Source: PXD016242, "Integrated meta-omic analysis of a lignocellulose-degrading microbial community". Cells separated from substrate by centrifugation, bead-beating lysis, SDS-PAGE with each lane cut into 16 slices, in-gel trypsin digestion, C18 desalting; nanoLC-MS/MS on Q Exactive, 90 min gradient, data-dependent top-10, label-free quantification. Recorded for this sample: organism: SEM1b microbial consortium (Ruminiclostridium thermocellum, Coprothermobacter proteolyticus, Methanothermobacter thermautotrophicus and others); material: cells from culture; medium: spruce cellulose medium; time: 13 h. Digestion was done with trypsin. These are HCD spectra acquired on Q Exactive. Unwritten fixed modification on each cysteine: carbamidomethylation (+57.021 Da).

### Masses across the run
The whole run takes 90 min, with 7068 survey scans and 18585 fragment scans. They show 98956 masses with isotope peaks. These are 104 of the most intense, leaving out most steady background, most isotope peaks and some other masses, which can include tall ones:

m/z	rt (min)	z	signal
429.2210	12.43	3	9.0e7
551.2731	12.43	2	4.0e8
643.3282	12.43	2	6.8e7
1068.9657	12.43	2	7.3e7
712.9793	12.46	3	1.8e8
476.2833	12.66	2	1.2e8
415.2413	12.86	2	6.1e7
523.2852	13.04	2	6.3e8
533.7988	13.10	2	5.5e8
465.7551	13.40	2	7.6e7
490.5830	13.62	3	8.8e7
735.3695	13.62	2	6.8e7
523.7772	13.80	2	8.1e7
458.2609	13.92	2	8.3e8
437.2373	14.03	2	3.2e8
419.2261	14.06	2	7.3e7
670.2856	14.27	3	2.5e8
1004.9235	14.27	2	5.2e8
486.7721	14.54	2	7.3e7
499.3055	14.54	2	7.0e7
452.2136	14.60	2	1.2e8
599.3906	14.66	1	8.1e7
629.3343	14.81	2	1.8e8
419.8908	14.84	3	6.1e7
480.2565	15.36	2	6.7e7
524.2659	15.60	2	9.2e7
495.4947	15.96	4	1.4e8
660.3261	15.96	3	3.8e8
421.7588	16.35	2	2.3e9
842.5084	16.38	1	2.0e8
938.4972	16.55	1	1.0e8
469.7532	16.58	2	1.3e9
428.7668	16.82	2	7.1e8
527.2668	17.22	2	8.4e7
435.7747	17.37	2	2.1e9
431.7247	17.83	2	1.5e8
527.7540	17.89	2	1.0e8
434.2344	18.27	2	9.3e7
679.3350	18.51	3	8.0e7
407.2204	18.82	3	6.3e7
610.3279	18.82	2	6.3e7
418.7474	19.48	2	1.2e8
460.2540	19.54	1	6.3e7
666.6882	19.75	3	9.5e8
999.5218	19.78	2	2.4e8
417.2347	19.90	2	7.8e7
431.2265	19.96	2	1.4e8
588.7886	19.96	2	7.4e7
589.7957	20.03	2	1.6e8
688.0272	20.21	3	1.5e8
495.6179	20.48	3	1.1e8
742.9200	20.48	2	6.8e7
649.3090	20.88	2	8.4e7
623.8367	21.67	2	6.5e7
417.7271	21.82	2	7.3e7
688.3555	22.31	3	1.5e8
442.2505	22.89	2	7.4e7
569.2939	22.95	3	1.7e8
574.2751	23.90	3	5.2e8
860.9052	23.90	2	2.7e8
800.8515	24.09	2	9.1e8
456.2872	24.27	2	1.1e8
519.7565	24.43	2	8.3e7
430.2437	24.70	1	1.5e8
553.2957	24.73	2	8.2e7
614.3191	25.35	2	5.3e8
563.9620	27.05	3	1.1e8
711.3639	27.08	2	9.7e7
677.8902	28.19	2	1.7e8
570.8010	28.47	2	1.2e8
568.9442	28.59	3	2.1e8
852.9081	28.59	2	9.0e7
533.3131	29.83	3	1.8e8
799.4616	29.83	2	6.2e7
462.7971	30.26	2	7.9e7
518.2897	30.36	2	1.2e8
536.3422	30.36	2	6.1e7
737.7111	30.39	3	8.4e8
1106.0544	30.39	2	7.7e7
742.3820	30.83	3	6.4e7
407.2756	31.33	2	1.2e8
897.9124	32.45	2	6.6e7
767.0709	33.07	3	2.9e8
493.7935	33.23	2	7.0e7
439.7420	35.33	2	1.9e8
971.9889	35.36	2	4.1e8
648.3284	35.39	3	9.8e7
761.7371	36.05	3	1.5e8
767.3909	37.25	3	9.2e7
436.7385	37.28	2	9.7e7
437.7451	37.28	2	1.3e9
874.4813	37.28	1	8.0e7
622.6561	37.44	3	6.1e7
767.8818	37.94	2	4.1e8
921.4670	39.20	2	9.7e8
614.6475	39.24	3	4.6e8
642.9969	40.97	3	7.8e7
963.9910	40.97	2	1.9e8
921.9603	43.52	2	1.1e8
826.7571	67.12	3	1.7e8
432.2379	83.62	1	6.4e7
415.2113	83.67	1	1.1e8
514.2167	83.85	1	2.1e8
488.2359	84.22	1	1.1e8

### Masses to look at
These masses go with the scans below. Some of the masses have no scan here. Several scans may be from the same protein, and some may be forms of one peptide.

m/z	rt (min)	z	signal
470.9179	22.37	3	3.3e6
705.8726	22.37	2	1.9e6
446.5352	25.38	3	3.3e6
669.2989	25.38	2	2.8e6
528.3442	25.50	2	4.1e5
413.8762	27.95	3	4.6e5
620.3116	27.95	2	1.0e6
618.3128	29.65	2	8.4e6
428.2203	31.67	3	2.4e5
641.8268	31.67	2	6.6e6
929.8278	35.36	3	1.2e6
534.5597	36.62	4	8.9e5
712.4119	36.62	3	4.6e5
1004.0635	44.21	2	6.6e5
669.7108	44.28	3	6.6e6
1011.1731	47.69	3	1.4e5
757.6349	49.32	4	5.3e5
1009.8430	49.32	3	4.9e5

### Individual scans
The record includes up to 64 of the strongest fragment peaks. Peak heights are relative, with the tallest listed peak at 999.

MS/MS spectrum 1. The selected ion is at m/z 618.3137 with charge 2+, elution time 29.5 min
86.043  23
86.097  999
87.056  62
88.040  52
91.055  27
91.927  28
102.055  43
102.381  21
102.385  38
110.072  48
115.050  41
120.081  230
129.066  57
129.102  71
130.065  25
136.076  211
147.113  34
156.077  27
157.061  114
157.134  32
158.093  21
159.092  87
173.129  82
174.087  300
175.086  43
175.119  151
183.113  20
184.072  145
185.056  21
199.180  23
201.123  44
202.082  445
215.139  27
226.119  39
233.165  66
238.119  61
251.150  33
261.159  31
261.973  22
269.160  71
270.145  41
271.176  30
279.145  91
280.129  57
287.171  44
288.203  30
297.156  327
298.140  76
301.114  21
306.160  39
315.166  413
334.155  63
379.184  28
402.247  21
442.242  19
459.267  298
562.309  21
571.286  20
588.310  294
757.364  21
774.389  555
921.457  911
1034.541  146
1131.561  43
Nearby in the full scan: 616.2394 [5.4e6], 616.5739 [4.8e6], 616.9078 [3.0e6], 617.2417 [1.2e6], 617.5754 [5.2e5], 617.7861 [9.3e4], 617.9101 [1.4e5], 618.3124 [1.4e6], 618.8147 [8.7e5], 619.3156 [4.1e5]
Best hit: NSIFWEGNIR
Assignment confidence: 0.99
Competing matches: -
Protein: DUF6985 domain-containing protein (Cthe_2046, A3DH24, Acetivibrio thermocellus)
Annotated peaks: immonium L/I = 86.097; y7 = 921.457; y6 = 774.389; b2 = 202.082; b3 = 315.166; b3-H2O = 297.156; a2 = 174.087; y4 = 459.267; y5 = 588.310; immonium F = 120.081; y1 = 175.119; y8 = 1034.541; b2-H2O = 184.072; immonium W = 159.092; internal SI-CO = 173.129; b3-NH3 = 298.140; internal IF-CO = 233.165; internal FW = 334.155; a1 = 87.056; a3 = 287.171; internal SI = 201.123; immonium E = 102.055; internal FW-CO = 306.160; internal IF = 261.159; y2 = 288.203; y2-NH3 = 271.176; y6-NH3 2+ = 379.184; y3 = 402.247; internal EGN = 301.114; y6-NH3 = 757.364; b2-NH3 = 185.056; y1-NH3 = 158.093; y5-NH3 = 571.286; internal SI-H2O = 183.113; y4-NH3 = 442.242

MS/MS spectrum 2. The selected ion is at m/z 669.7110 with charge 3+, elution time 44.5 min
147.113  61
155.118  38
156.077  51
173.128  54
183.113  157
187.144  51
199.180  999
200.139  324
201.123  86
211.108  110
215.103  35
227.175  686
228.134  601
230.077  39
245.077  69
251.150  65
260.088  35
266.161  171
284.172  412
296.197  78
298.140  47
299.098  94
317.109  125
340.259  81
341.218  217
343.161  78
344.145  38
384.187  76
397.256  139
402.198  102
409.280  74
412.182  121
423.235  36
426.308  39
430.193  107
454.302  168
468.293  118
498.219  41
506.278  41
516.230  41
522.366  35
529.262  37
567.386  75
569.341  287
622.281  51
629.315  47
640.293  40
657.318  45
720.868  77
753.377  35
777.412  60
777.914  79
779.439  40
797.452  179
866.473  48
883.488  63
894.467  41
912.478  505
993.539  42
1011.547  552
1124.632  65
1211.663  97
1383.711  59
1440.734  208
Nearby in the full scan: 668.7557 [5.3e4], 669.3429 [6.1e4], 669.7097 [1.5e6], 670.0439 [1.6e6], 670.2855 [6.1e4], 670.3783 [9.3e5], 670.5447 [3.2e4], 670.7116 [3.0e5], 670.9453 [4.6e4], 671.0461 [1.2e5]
Best hit: IILNIGGDSIVDEVTALHK
Assignment confidence: 0.99
Competing matches: -
Protein: DUF6985 domain-containing protein (Cthe_2046, A3DH24, Acetivibrio thermocellus)
Annotated peaks: a2 = 199.180; b2 = 227.175; internal LN = 228.134; y9 = 1011.547; y8 = 912.478; y2 = 284.172; internal LN-CO = 200.139; y5 = 569.341; internal ILN = 341.218; y14 = 1440.734; y7 = 797.452; y2-H2O = 266.161; b4 = 454.302; internal SI-H2O = 183.113; y3 = 397.256; internal GGDS = 317.109; y4 = 468.293; y11 = 1211.663; internal SI = 201.123; b3 = 340.259; y15 2+ isotope = 777.914; internal IGGD = 343.161; y14 2+ = 720.868; b5 = 567.386; internal DE = 245.077; y10 = 1124.632; internal LH = 251.150; b9 = 883.488; y1 = 147.113; y15 2+ = 777.412; y13 = 1383.711; internal SI-CO = 173.128; y9-H2O = 993.539; y8-H2O = 894.467; y9 2+ = 506.278; a4 = 426.308; internal GGD = 230.077; internal VDE = 344.145; internal TALH = 423.235; internal GDS = 260.088; internal VD = 215.103

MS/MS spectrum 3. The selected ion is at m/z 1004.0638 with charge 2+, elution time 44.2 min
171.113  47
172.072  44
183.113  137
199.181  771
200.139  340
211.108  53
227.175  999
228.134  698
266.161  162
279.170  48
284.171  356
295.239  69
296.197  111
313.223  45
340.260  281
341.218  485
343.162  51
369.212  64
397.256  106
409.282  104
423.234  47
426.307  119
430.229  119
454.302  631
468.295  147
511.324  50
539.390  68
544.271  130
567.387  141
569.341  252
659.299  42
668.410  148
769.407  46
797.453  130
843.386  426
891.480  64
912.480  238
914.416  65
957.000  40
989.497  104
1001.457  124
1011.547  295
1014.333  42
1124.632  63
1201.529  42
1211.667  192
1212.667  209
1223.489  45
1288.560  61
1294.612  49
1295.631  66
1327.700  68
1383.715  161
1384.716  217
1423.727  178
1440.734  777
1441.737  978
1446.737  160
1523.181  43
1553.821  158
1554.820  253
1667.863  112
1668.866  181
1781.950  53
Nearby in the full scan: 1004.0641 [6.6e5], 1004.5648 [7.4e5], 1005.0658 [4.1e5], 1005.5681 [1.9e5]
The same neutral mass as scan 2, at another charge and at about the same time. Shared peaks include that scan's y5, y7, y8, y9, y10, y11, y13 and y14.
Best hit: IILNIGGDSIVDEVTALHK
Assignment confidence: 0.99
Competing matches: -
Protein: DUF6985 domain-containing protein (Cthe_2046, A3DH24, Acetivibrio thermocellus)
Annotated peaks: b2 = 227.175; y14 isotope = 1441.737; y14 = 1440.734; a2 = 199.181; internal LN = 228.134; b4 = 454.302; internal ILN = 341.218; y2 = 284.171; internal LN-CO = 200.139; y9 = 1011.547; b3 = 340.260; y15 isotope = 1554.820; y5 = 569.341; y8 = 912.480; y13 isotope = 1384.716; y11 isotope = 1212.667; y11 = 1211.667; y16 isotope = 1668.866; y2-H2O = 266.161; y13 = 1383.715; y15 = 1553.821; y6 = 668.410; y4 = 468.295; b5 = 567.387; y7 = 797.453; a4 = 426.307; y16 = 1667.863; y3 = 397.256; a5 = 539.390; y10 = 1124.632; internal IGGD = 343.162; internal IG = 171.113; internal TALH = 423.234

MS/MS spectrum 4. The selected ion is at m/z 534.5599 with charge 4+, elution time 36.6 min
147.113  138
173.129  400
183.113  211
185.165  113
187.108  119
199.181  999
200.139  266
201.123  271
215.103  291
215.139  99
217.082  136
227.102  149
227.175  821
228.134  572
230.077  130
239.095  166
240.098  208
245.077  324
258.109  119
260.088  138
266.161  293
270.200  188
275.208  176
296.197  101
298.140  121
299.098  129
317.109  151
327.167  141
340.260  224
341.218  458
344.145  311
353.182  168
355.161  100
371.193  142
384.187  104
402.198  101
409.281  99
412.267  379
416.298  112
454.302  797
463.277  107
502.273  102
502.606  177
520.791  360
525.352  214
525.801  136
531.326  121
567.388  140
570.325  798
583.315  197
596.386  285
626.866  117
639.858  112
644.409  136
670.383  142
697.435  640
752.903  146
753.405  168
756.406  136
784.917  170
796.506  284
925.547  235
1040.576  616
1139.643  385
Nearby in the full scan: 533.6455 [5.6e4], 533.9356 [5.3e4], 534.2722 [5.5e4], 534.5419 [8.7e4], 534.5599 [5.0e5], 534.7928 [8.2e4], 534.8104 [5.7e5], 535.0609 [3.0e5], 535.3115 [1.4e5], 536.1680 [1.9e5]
Relative to scan 3, this peptide measures about 128.10 Da heavier. Recurring here: scan 3's b2, b3, b4 and b5. Shifted by that mass: that scan's y2 to 412.267 (y3 here), y3 to 525.352 (y4 here), y4 to 596.386 (y5 here), y5 to 697.435 (y6 here), y6 to 796.506 (y7 here).
Best hit: IILNIGGDSIVDEVTALHKK
Assignment confidence: 0.99
Competing matches: -
Protein: DUF6985 domain-containing protein (Cthe_2046, A3DH24, Acetivibrio thermocellus)
Annotated peaks: a2 = 199.181; b2 = 227.175; y10 2+ = 570.325; b4 = 454.302; y6 = 697.435; y9 = 1040.576; internal LN = 228.134; internal ILN = 341.218; internal SI-CO = 173.129; y10 = 1139.643; y3 = 412.267; y9 2+ = 520.791; internal DE = 245.077; internal VDE = 344.145; internal HK = 266.161; internal VD = 215.103; y5 = 596.386; y7 = 796.506; internal SI = 201.123; internal LN-CO = 200.139; y8 = 925.547; b3 = 340.260; y4 = 525.352; internal SI-H2O = 183.113; y2 = 275.208; y15 2+ = 784.917; internal GGDS = 317.109; y12 2+ = 670.383; b5 = 567.388; internal GDS = 260.088; y1 = 147.113; y14 2+ = 756.406; internal DE-CO = 217.082; internal GGD = 230.077; internal VD-CO = 187.108; y11 2+ = 626.866; y8 2+ = 463.277
Probable second peptide in the scan: EQLIFPEIDYDKIDKIR [z=4] - b2 = 258.109; b3 = 371.193; y3 = 416.298; y4 = 531.326; y5 = 644.409

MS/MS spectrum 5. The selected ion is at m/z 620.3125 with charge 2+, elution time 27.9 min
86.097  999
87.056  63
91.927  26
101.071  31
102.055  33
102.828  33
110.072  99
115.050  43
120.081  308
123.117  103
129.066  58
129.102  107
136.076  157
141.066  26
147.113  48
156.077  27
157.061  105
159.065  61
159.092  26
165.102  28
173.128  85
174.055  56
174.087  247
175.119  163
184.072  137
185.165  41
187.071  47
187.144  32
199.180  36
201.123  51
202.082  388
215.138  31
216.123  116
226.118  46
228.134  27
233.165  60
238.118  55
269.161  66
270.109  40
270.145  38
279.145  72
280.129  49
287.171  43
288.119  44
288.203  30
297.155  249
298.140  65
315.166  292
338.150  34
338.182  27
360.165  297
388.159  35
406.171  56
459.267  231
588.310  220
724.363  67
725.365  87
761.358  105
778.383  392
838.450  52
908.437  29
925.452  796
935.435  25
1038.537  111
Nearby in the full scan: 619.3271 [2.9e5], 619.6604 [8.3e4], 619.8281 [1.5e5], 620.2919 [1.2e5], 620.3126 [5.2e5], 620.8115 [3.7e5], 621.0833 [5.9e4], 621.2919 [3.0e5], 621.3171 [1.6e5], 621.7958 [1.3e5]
Relative to scan 1, this peptide measures about 4.00 Da heavier. Shared peaks include that scan's b2, b3, y1, y2, y4 and y5. Shifted by that mass: that scan's y6 to 778.383, y7 to 925.452, y8 to 1038.537.
Best hit: NSIFW(+3.99)EGNIR
Assignment confidence: 0.90
Competing matches: -
Protein: DUF6985 domain-containing protein (Cthe_2046, A3DH24, Acetivibrio thermocellus)
Annotated peaks: immonium L/I = 86.097; y7 = 925.452; y6 = 778.383; b2 = 202.082; immonium F = 120.081; b3 = 315.166; b3-H2O = 297.155; a2 = 174.087; y4 = 459.267; y5 = 588.310; y1 = 175.119; b2-H2O = 184.072; y8 = 1038.537; y6-NH3 = 761.358; internal SI-CO = 173.128; b3-NH3 = 298.140; a1 = 87.056; internal SI = 201.123; internal EG = 187.071; a3 = 287.171; internal FW(+3.99) = 338.150; immonium E = 102.055; y2 = 288.203; internal NI = 228.134; immonium W = 159.092

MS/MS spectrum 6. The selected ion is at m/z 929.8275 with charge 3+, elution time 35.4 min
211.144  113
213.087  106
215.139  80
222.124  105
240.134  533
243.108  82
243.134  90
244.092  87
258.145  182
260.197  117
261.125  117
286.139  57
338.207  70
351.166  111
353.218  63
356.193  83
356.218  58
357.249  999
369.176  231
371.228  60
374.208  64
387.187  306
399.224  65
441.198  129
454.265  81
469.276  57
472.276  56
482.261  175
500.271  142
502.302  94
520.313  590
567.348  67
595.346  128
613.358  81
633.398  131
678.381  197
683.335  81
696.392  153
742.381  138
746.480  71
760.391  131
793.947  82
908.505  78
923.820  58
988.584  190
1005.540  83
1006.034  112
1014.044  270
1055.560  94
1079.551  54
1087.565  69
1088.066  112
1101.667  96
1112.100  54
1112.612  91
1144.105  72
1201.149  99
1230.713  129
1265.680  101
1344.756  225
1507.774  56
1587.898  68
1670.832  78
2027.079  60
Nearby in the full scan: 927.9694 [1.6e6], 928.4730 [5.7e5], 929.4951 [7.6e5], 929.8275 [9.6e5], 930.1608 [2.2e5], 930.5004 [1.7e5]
Best hit: EKEILM(+15.99)PDIDNKNELNQLIYPIK selected as M+1
Assignment confidence: 0.99
Competing matches: -
Protein: DUF6985 domain-containing protein (Cthe_2046, A3DH24, Acetivibrio thermocellus)
Annotated peaks: y3 = 357.249; y4 = 520.313; b2-H2O = 240.134; b3 = 387.187; y17 2+ = 1014.044; b3-H2O = 369.176; y11 = 1344.756; y8 = 988.584; b2 = 258.145; b4-H2O = 482.261; b6-CH4SO = 696.392; b4 = 500.271; b6-H2O = 742.381; b6 = 760.391; y5 = 633.398; internal PDID = 441.198; y10 = 1230.713; b5-H2O = 595.346; y2 = 260.197; internal LM(+15.99) = 261.125; internal PI = 211.144; y18 2+ isotope = 1088.066; y17-NH3 2+ isotope = 1006.034; internal PD = 213.087; y9 = 1101.667; y18-CH4SO 2+ = 1055.560; y4-H2O = 502.302; internal EI = 243.134; internal NE = 244.092; internal LNQ = 356.193; y17-NH3 2+ = 1005.540; internal NQ = 243.108; y13 2+ = 793.947; b5 = 613.358; internal PDIDNK = 683.335; internal EI-CO = 215.139; y19 2+ = 1144.105; y6 = 746.480; internal EIL-H2O = 338.207; y18 2+ = 1087.565; internal ILM(+15.99) = 374.208; internal KEI-H2O = 353.218; y17 = 2027.079; internal KEI = 371.228; internal EIL = 356.218; precursor-NH3 3+ = 923.820; internal LNQL = 469.276; a4 = 472.276; y19-CH4SO 2+ = 1112.100

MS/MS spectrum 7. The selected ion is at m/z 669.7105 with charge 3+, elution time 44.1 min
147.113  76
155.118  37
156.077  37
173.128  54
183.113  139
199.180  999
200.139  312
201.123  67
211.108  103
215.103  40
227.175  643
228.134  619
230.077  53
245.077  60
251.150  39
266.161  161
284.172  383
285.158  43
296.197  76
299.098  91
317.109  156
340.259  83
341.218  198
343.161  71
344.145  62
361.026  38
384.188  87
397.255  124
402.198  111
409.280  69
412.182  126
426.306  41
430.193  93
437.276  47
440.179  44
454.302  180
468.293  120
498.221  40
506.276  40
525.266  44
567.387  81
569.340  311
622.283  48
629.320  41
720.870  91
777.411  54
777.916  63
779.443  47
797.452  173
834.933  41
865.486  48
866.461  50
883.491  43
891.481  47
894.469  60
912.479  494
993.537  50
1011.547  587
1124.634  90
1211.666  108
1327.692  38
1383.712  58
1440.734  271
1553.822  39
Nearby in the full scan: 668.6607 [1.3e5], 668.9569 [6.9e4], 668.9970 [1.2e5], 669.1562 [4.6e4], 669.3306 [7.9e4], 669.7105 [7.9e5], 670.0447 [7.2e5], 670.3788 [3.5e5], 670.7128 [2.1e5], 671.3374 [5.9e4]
The same precursor as scan 2 and at about the same time. Shared peaks include that scan's y9, y9 2+, y10, y11, y13, y14, y14 2+ and y15 2+.
Best hit: IILNIGGDSIVDEVTALHK
Assignment confidence: 0.99
Competing matches: -
Protein: DUF6985 domain-containing protein (Cthe_2046, A3DH24, Acetivibrio thermocellus)
Annotated peaks: a2 = 199.180; b2 = 227.175; internal LN = 228.134; y9 = 1011.547; y8 = 912.479; y2 = 284.172; internal LN-CO = 200.139; y5 = 569.340; y14 = 1440.734; internal ILN = 341.218; b4 = 454.302; y7 = 797.452; y2-H2O = 266.161; internal GGDS = 317.109; internal SI-H2O = 183.113; y3 = 397.255; y4 = 468.293; y11 = 1211.666; y14 2+ = 720.870; y10 = 1124.634; b3 = 340.259; b5 = 567.387; y1 = 147.113; internal IGGD = 343.161; internal SI = 201.123; y15 2+ isotope = 777.916; internal VDE = 344.145; y8-H2O = 894.469; internal DE = 245.077; y13 = 1383.712; internal SI-CO = 173.128; y15 2+ = 777.411; internal GGD = 230.077; y9-H2O = 993.537; b9-NH3 = 866.461; b9-H2O = 865.486; b4-NH3 = 437.276; b9 = 883.491; internal NIG = 285.158; a4 = 426.306; internal VD = 215.103; y9 2+ = 506.276; internal LH = 251.150; y15 = 1553.822

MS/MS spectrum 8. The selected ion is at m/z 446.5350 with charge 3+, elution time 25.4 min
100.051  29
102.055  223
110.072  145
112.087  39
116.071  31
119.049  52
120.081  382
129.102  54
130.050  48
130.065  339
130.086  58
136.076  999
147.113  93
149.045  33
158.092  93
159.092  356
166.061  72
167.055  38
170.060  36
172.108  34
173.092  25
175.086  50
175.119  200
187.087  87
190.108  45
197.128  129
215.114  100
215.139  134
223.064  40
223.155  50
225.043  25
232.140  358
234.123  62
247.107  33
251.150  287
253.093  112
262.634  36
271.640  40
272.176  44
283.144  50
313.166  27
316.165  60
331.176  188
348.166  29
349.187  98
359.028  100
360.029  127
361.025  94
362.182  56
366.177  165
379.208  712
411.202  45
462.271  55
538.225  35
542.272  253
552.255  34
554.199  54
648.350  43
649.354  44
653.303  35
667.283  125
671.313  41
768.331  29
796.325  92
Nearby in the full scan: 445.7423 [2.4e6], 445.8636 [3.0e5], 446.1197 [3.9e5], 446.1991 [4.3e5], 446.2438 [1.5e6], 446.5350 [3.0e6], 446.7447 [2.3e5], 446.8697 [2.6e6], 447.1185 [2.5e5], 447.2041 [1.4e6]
Best hit: LHDWDEYFGR
Assignment confidence: 0.99
Competing matches: -
Protein: DUF6985 domain-containing protein (Cthe_2046, A3DH24, Acetivibrio thermocellus)
Annotated peaks: immonium Y = 136.076; y3 = 379.208; immonium F = 120.081; y2 = 232.140; immonium W = 159.092; b2 = 251.150; y4 = 542.272; immonium E = 102.055; y1 = 175.119; b3 = 366.177; immonium H = 110.072; b5 = 667.283; internal HD = 253.093; y2-NH3 = 215.114; y1-NH3 = 158.092; b6 = 796.325; y3-NH3 = 362.182; internal HDWD = 554.199; a2 = 223.155; y3 2+ = 190.108; y5 = 671.313; y4 2+ = 271.640; immonium R-NH3 = 112.087; y5-H2O = 653.303; b4 = 552.255; y6-H2O = 768.331; b3-H2O = 348.166

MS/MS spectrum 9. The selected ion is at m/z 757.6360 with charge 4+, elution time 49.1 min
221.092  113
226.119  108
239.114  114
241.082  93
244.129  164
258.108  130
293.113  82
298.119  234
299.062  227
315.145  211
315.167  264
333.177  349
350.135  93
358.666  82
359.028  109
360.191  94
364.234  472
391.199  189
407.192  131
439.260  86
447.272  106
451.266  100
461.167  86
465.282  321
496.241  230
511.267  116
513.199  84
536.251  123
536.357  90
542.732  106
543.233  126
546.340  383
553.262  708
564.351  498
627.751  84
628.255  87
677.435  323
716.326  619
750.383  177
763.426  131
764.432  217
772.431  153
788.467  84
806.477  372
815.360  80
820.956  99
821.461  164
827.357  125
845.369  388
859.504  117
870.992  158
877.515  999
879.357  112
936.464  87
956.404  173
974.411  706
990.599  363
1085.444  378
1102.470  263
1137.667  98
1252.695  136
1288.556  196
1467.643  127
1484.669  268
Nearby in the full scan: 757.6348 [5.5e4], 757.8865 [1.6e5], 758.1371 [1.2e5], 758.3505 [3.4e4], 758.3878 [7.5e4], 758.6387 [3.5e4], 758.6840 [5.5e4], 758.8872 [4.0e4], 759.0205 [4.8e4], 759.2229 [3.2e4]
Best hit: ILHTVIEAIFDKYPVWQEEYGYEGK
Assignment confidence: 0.99
Competing matches: -
Protein: DUF6985 domain-containing protein (Cthe_2046, A3DH24, Acetivibrio thermocellus)
Annotated peaks: b8 = 877.515; y5 = 553.262; y8 = 974.411; y6 = 716.326; b5 = 564.351; b3 = 364.234; y7 = 845.369; b5-H2O = 546.340; y9-NH3 = 1085.444; b7 = 806.477; b9 = 990.599; y3 = 333.177; b6 = 677.435; b4 = 465.282; y12 = 1484.669; y3-H2O = 315.167; y9 = 1102.470; y4 = 496.241; internal WQ = 315.145; y10 = 1288.556; internal FDK = 391.199; y8-H2O = 956.404; internal DK = 244.129; b14 2+ isotope = 821.461; b13 2+ = 772.431; b11 = 1252.695; b13-H2O 2+ = 763.426; internal DKY = 407.192; internal QE = 258.108; y12-NH3 = 1467.643; y9-H2O 2+ isotope = 543.233; y7-H2O = 827.357; b8-H2O = 859.504; internal PVWQ = 511.267; internal HT = 239.114; internal YG = 221.092; y9-H2O 2+ = 542.732; b4-H2O = 447.272; internal LHTV = 451.266; b14 2+ = 820.956; b10 = 1137.667; internal YPV = 360.191; internal EYG = 350.135; a5 = 536.357; b8 2+ = 439.260; b7-H2O = 788.467; internal EYGY = 513.199; internal EY = 293.113; y6 2+ = 358.666; y13-H2O 2+ = 815.360

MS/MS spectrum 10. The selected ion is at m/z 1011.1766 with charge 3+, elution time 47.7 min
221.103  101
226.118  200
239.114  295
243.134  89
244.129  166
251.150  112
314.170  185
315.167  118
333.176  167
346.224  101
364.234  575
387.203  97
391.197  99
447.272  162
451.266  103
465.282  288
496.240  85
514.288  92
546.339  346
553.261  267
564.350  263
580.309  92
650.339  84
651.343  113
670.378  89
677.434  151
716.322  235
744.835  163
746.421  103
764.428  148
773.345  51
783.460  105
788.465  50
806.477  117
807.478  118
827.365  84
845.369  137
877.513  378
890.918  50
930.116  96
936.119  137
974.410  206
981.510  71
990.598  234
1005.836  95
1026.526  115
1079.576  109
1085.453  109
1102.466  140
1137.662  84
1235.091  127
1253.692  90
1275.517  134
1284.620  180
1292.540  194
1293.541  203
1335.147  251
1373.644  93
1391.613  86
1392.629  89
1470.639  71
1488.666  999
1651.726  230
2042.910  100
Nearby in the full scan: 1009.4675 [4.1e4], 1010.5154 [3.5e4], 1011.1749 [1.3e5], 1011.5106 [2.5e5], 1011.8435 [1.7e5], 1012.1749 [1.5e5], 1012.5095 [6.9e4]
Against scan 9, the neutral mass is about 3.99 Da heavier. Shared peaks include that scan's b10, y3, y4, y5, y6, y7, y8 and y9. Moved by the same mass: that scan's y10 to 1292.540, y12 to 1488.666.
Best hit: ILHTVIEAIFDKYPVW(+3.99)QEEYGYEGK
Assignment confidence: 0.90
Competing matches: -
Protein: DUF6985 domain-containing protein (Cthe_2046, A3DH24, Acetivibrio thermocellus)
Annotated peaks: y12 = 1488.666; b3 = 364.234; b8 = 877.513; b5-H2O = 546.339; internal HT = 239.114; b4 = 465.282; y5 = 553.261; b5 = 564.350; y6 = 716.322; b9 = 990.598; y13 = 1651.726; y8 = 974.410; y10 isotope = 1293.541; y10 = 1292.540; internal IEA = 314.170; y3 = 333.176; internal DK = 244.129; y12 2+ = 744.835; b4-H2O = 447.272; b6 = 677.434; y9 = 1102.466; y7 = 845.369; y10-NH3 = 1275.517; y3-H2O = 315.167; b7 isotope = 807.478; b7 = 806.477; internal LH = 251.150; internal LHTV = 451.266; internal HT-H2O = 221.103; b3-H2O = 346.224; internal FDK = 391.197; internal PVW(+3.99) = 387.203; y11 isotope = 1392.629; internal IE = 243.134; y11 = 1391.613; y4 = 496.240; b10 = 1137.662; internal PVW(+3.99)QEE = 773.345; b7-H2O = 788.465

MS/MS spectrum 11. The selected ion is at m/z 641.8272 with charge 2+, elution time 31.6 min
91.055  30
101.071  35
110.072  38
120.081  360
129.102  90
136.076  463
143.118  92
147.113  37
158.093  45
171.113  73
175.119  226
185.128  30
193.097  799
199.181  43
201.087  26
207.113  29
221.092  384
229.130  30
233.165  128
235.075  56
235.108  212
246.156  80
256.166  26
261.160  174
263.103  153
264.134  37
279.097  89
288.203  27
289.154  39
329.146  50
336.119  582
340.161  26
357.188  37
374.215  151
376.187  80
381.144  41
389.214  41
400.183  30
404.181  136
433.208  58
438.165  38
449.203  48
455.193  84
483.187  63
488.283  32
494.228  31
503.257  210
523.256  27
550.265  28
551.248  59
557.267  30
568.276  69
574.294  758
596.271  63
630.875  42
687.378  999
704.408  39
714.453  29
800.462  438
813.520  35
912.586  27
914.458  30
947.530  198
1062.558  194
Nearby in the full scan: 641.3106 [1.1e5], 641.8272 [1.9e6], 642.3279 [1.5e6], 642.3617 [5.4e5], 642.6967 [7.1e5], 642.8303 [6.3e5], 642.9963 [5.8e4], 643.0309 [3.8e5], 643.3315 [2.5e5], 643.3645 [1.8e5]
Best hit: GYDFLIAEQAR
Assignment confidence: 0.99
Competing matches: -
Protein: DUF6985 domain-containing protein (Cthe_2046, A3DH24, Acetivibrio thermocellus)
Annotated peaks: y6 = 687.378; a2 = 193.097; y5 = 574.294; b3 = 336.119; immonium Y = 136.076; y7 = 800.462; b2 = 221.092; immonium F = 120.081; y1 = 175.119; internal DF-CO = 235.108; y4 = 503.257; y8 = 947.530; y9 = 1062.558; internal FL = 261.160; internal DF = 263.103; y3 = 374.215; internal FL-CO = 233.165; internal YD = 279.097; a4 = 455.193; internal DFL = 376.187; y2 = 246.156; a5 = 568.276; b5 = 596.271; b4 = 483.187; internal AEQ = 329.146; y1-NH3 = 158.093; y3-NH3 = 357.188; immonium Q = 101.071; y2-NH3 = 229.130; internal AEQA = 400.183; y5-NH3 = 557.267; internal IA = 185.128; internal AE = 201.087

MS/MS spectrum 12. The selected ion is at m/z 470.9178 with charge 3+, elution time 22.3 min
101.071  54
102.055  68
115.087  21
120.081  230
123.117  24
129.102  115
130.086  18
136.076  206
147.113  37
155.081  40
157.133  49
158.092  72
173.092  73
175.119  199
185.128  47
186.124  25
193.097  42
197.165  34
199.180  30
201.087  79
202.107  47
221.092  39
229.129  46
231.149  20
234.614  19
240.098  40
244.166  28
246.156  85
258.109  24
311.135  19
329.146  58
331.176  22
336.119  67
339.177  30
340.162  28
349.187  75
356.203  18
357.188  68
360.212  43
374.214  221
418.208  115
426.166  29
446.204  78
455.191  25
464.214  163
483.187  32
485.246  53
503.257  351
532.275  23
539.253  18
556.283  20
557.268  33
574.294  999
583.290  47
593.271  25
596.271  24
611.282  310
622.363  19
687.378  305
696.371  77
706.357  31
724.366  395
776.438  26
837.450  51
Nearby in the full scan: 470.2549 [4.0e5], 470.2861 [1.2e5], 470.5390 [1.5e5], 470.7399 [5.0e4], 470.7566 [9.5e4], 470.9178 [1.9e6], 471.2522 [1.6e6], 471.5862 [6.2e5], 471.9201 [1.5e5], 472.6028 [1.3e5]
Compared with scan 11, this peptide measures about 128.09 Da heavier. Shared peaks include scan 11's y1, y2, y3, y4, y5 and y6. Moved by the same mass: that scan's b2 to 349.187 (b3 here), b3 to 464.214 (b4 here), b4 to 611.282 (b5 here), b5 to 724.366 (b6 here).
Best hit: KGYDFLIAEQAR
Assignment confidence: 0.99
Competing matches: -
Protein: DUF6985 domain-containing protein (Cthe_2046, A3DH24, Acetivibrio thermocellus)
Annotated peaks: y5 = 574.294; b6 = 724.366; y4 = 503.257; b5 = 611.282; y6 = 687.378; immonium F = 120.081; y3 = 374.214; immonium Y = 136.076; y1 = 175.119; b4 = 464.214; y2 = 246.156; internal AE = 201.087; b4-H2O = 446.204; a6 = 696.371; b3 = 349.187; internal AE-CO = 173.092; y1-NH3 = 158.092; y3-NH3 = 357.188; immonium E = 102.055; internal GYD = 336.119; internal AEQ = 329.146; immonium Q = 101.071; y4-H2O = 485.246; b7 = 837.450; internal IA-CO = 157.133; a5 = 583.290; internal IA = 185.128; y2-NH3 = 229.129; internal GY-CO = 193.097; internal EQ-H2O = 240.098; internal GY = 221.092; y5-NH3 = 557.268; internal GYDF = 483.187; b6-H2O = 706.357; internal YDF = 426.166; b2 = 186.124; b5-H2O = 593.271; internal EQ = 258.109; b3-H2O = 331.176; y5-H2O = 556.283; internal AEQ-H2O = 311.135; y3-H2O = 356.203; internal YDFL = 539.253

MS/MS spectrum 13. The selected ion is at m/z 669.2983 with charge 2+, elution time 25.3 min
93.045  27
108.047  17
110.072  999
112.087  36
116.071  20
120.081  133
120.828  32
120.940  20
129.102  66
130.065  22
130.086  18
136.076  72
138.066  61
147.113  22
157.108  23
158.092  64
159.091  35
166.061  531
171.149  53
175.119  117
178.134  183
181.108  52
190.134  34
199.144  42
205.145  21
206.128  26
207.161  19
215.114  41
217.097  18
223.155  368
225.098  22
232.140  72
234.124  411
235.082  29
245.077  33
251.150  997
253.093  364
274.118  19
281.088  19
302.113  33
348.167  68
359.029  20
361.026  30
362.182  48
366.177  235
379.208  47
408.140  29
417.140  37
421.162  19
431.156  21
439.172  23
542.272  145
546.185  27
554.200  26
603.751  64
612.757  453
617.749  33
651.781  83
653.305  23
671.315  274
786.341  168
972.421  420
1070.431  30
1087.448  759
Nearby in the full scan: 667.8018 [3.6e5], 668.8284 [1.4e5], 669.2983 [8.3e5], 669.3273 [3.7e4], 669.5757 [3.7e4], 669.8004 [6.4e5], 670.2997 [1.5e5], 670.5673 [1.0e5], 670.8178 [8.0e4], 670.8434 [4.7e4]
The same neutral mass as scan 8, in a different charge state and at about the same time. The peaks in common include scan 8's b2, b3, y1, y2, y3, y4 and y5.
Best hit: LHDWDEYFGR
Assignment confidence: 0.99
Competing matches: -
Protein: DUF6985 domain-containing protein (Cthe_2046, A3DH24, Acetivibrio thermocellus)
Annotated peaks: immonium H = 110.072; b2 = 251.150; y8 = 1087.448; y9 2+ = 612.757; y7 = 972.421; a2 = 223.155; internal HD = 253.093; y5 = 671.315; b3 = 366.177; y6 = 786.341; y4 = 542.272; immonium F = 120.081; y1 = 175.119; y2 = 232.140; immonium Y = 136.076; b3-H2O = 348.167; y9-H2O 2+ = 603.751; y1-NH3 = 158.092; y3-NH3 = 362.182; y3 = 379.208; y2-NH3 = 215.114; internal DWD = 417.140; immonium R-NH3 = 112.087; immonium W = 159.091; internal DW = 302.113; internal DE = 245.077; y8-NH3 = 1070.431; internal DEY = 408.140; internal DWDE = 546.185; internal HDWD = 554.200; y1-H2O = 157.108; internal HDW = 439.172; y5-H2O = 653.305; internal HD-CO = 225.098; internal WDE = 431.156; internal DW-CO = 274.118

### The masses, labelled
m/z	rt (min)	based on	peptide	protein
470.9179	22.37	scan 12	KGYDFLIAEQAR	DUF6985 domain-containing protein (A3DH24)
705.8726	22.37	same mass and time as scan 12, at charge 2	KGYDFLIAEQAR	DUF6985 domain-containing protein (A3DH24)
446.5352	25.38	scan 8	LHDWDEYFGR	DUF6985 domain-containing protein (A3DH24)
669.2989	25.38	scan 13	LHDWDEYFGR	DUF6985 domain-containing protein (A3DH24)
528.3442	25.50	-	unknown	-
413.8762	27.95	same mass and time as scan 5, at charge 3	NSIFW(+3.99)EGNIR	DUF6985 domain-containing protein (A3DH24)
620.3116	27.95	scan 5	NSIFW(+3.99)EGNIR	DUF6985 domain-containing protein (A3DH24)
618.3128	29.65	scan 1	NSIFWEGNIR	DUF6985 domain-containing protein (A3DH24)
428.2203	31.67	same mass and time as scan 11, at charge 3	GYDFLIAEQAR	DUF6985 domain-containing protein (A3DH24)
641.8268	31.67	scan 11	GYDFLIAEQAR	DUF6985 domain-containing protein (A3DH24)
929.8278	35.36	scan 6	EKEILM(+15.99)PDIDNKNELNQLIYPIK selected as M+1	DUF6985 domain-containing protein (A3DH24)
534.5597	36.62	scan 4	IILNIGGDSIVDEVTALHKK	DUF6985 domain-containing protein (A3DH24)
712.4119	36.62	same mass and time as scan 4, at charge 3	IILNIGGDSIVDEVTALHKK	DUF6985 domain-containing protein (A3DH24)
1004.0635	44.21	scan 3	IILNIGGDSIVDEVTALHK	DUF6985 domain-containing protein (A3DH24)
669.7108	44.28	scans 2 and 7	IILNIGGDSIVDEVTALHK	DUF6985 domain-containing protein (A3DH24)
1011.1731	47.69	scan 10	ILHTVIEAIFDKYPVW(+3.99)QEEYGYEGK	DUF6985 domain-containing protein (A3DH24)
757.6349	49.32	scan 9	ILHTVIEAIFDKYPVWQEEYGYEGK	DUF6985 domain-containing protein (A3DH24)
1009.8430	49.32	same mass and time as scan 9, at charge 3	ILHTVIEAIFDKYPVWQEEYGYEGK	DUF6985 domain-containing protein (A3DH24)

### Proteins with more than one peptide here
- Scans 1, 2, 3, 4, 5, 6, 7, 8, 9, 10, 11, 12 and 13: 8 peptides of DUF6985 domain-containing protein (Cthe_2046, A3DH24, Acetivibrio thermocellus). These scans cover residues 8-27 and 31-109 of its 170 residues.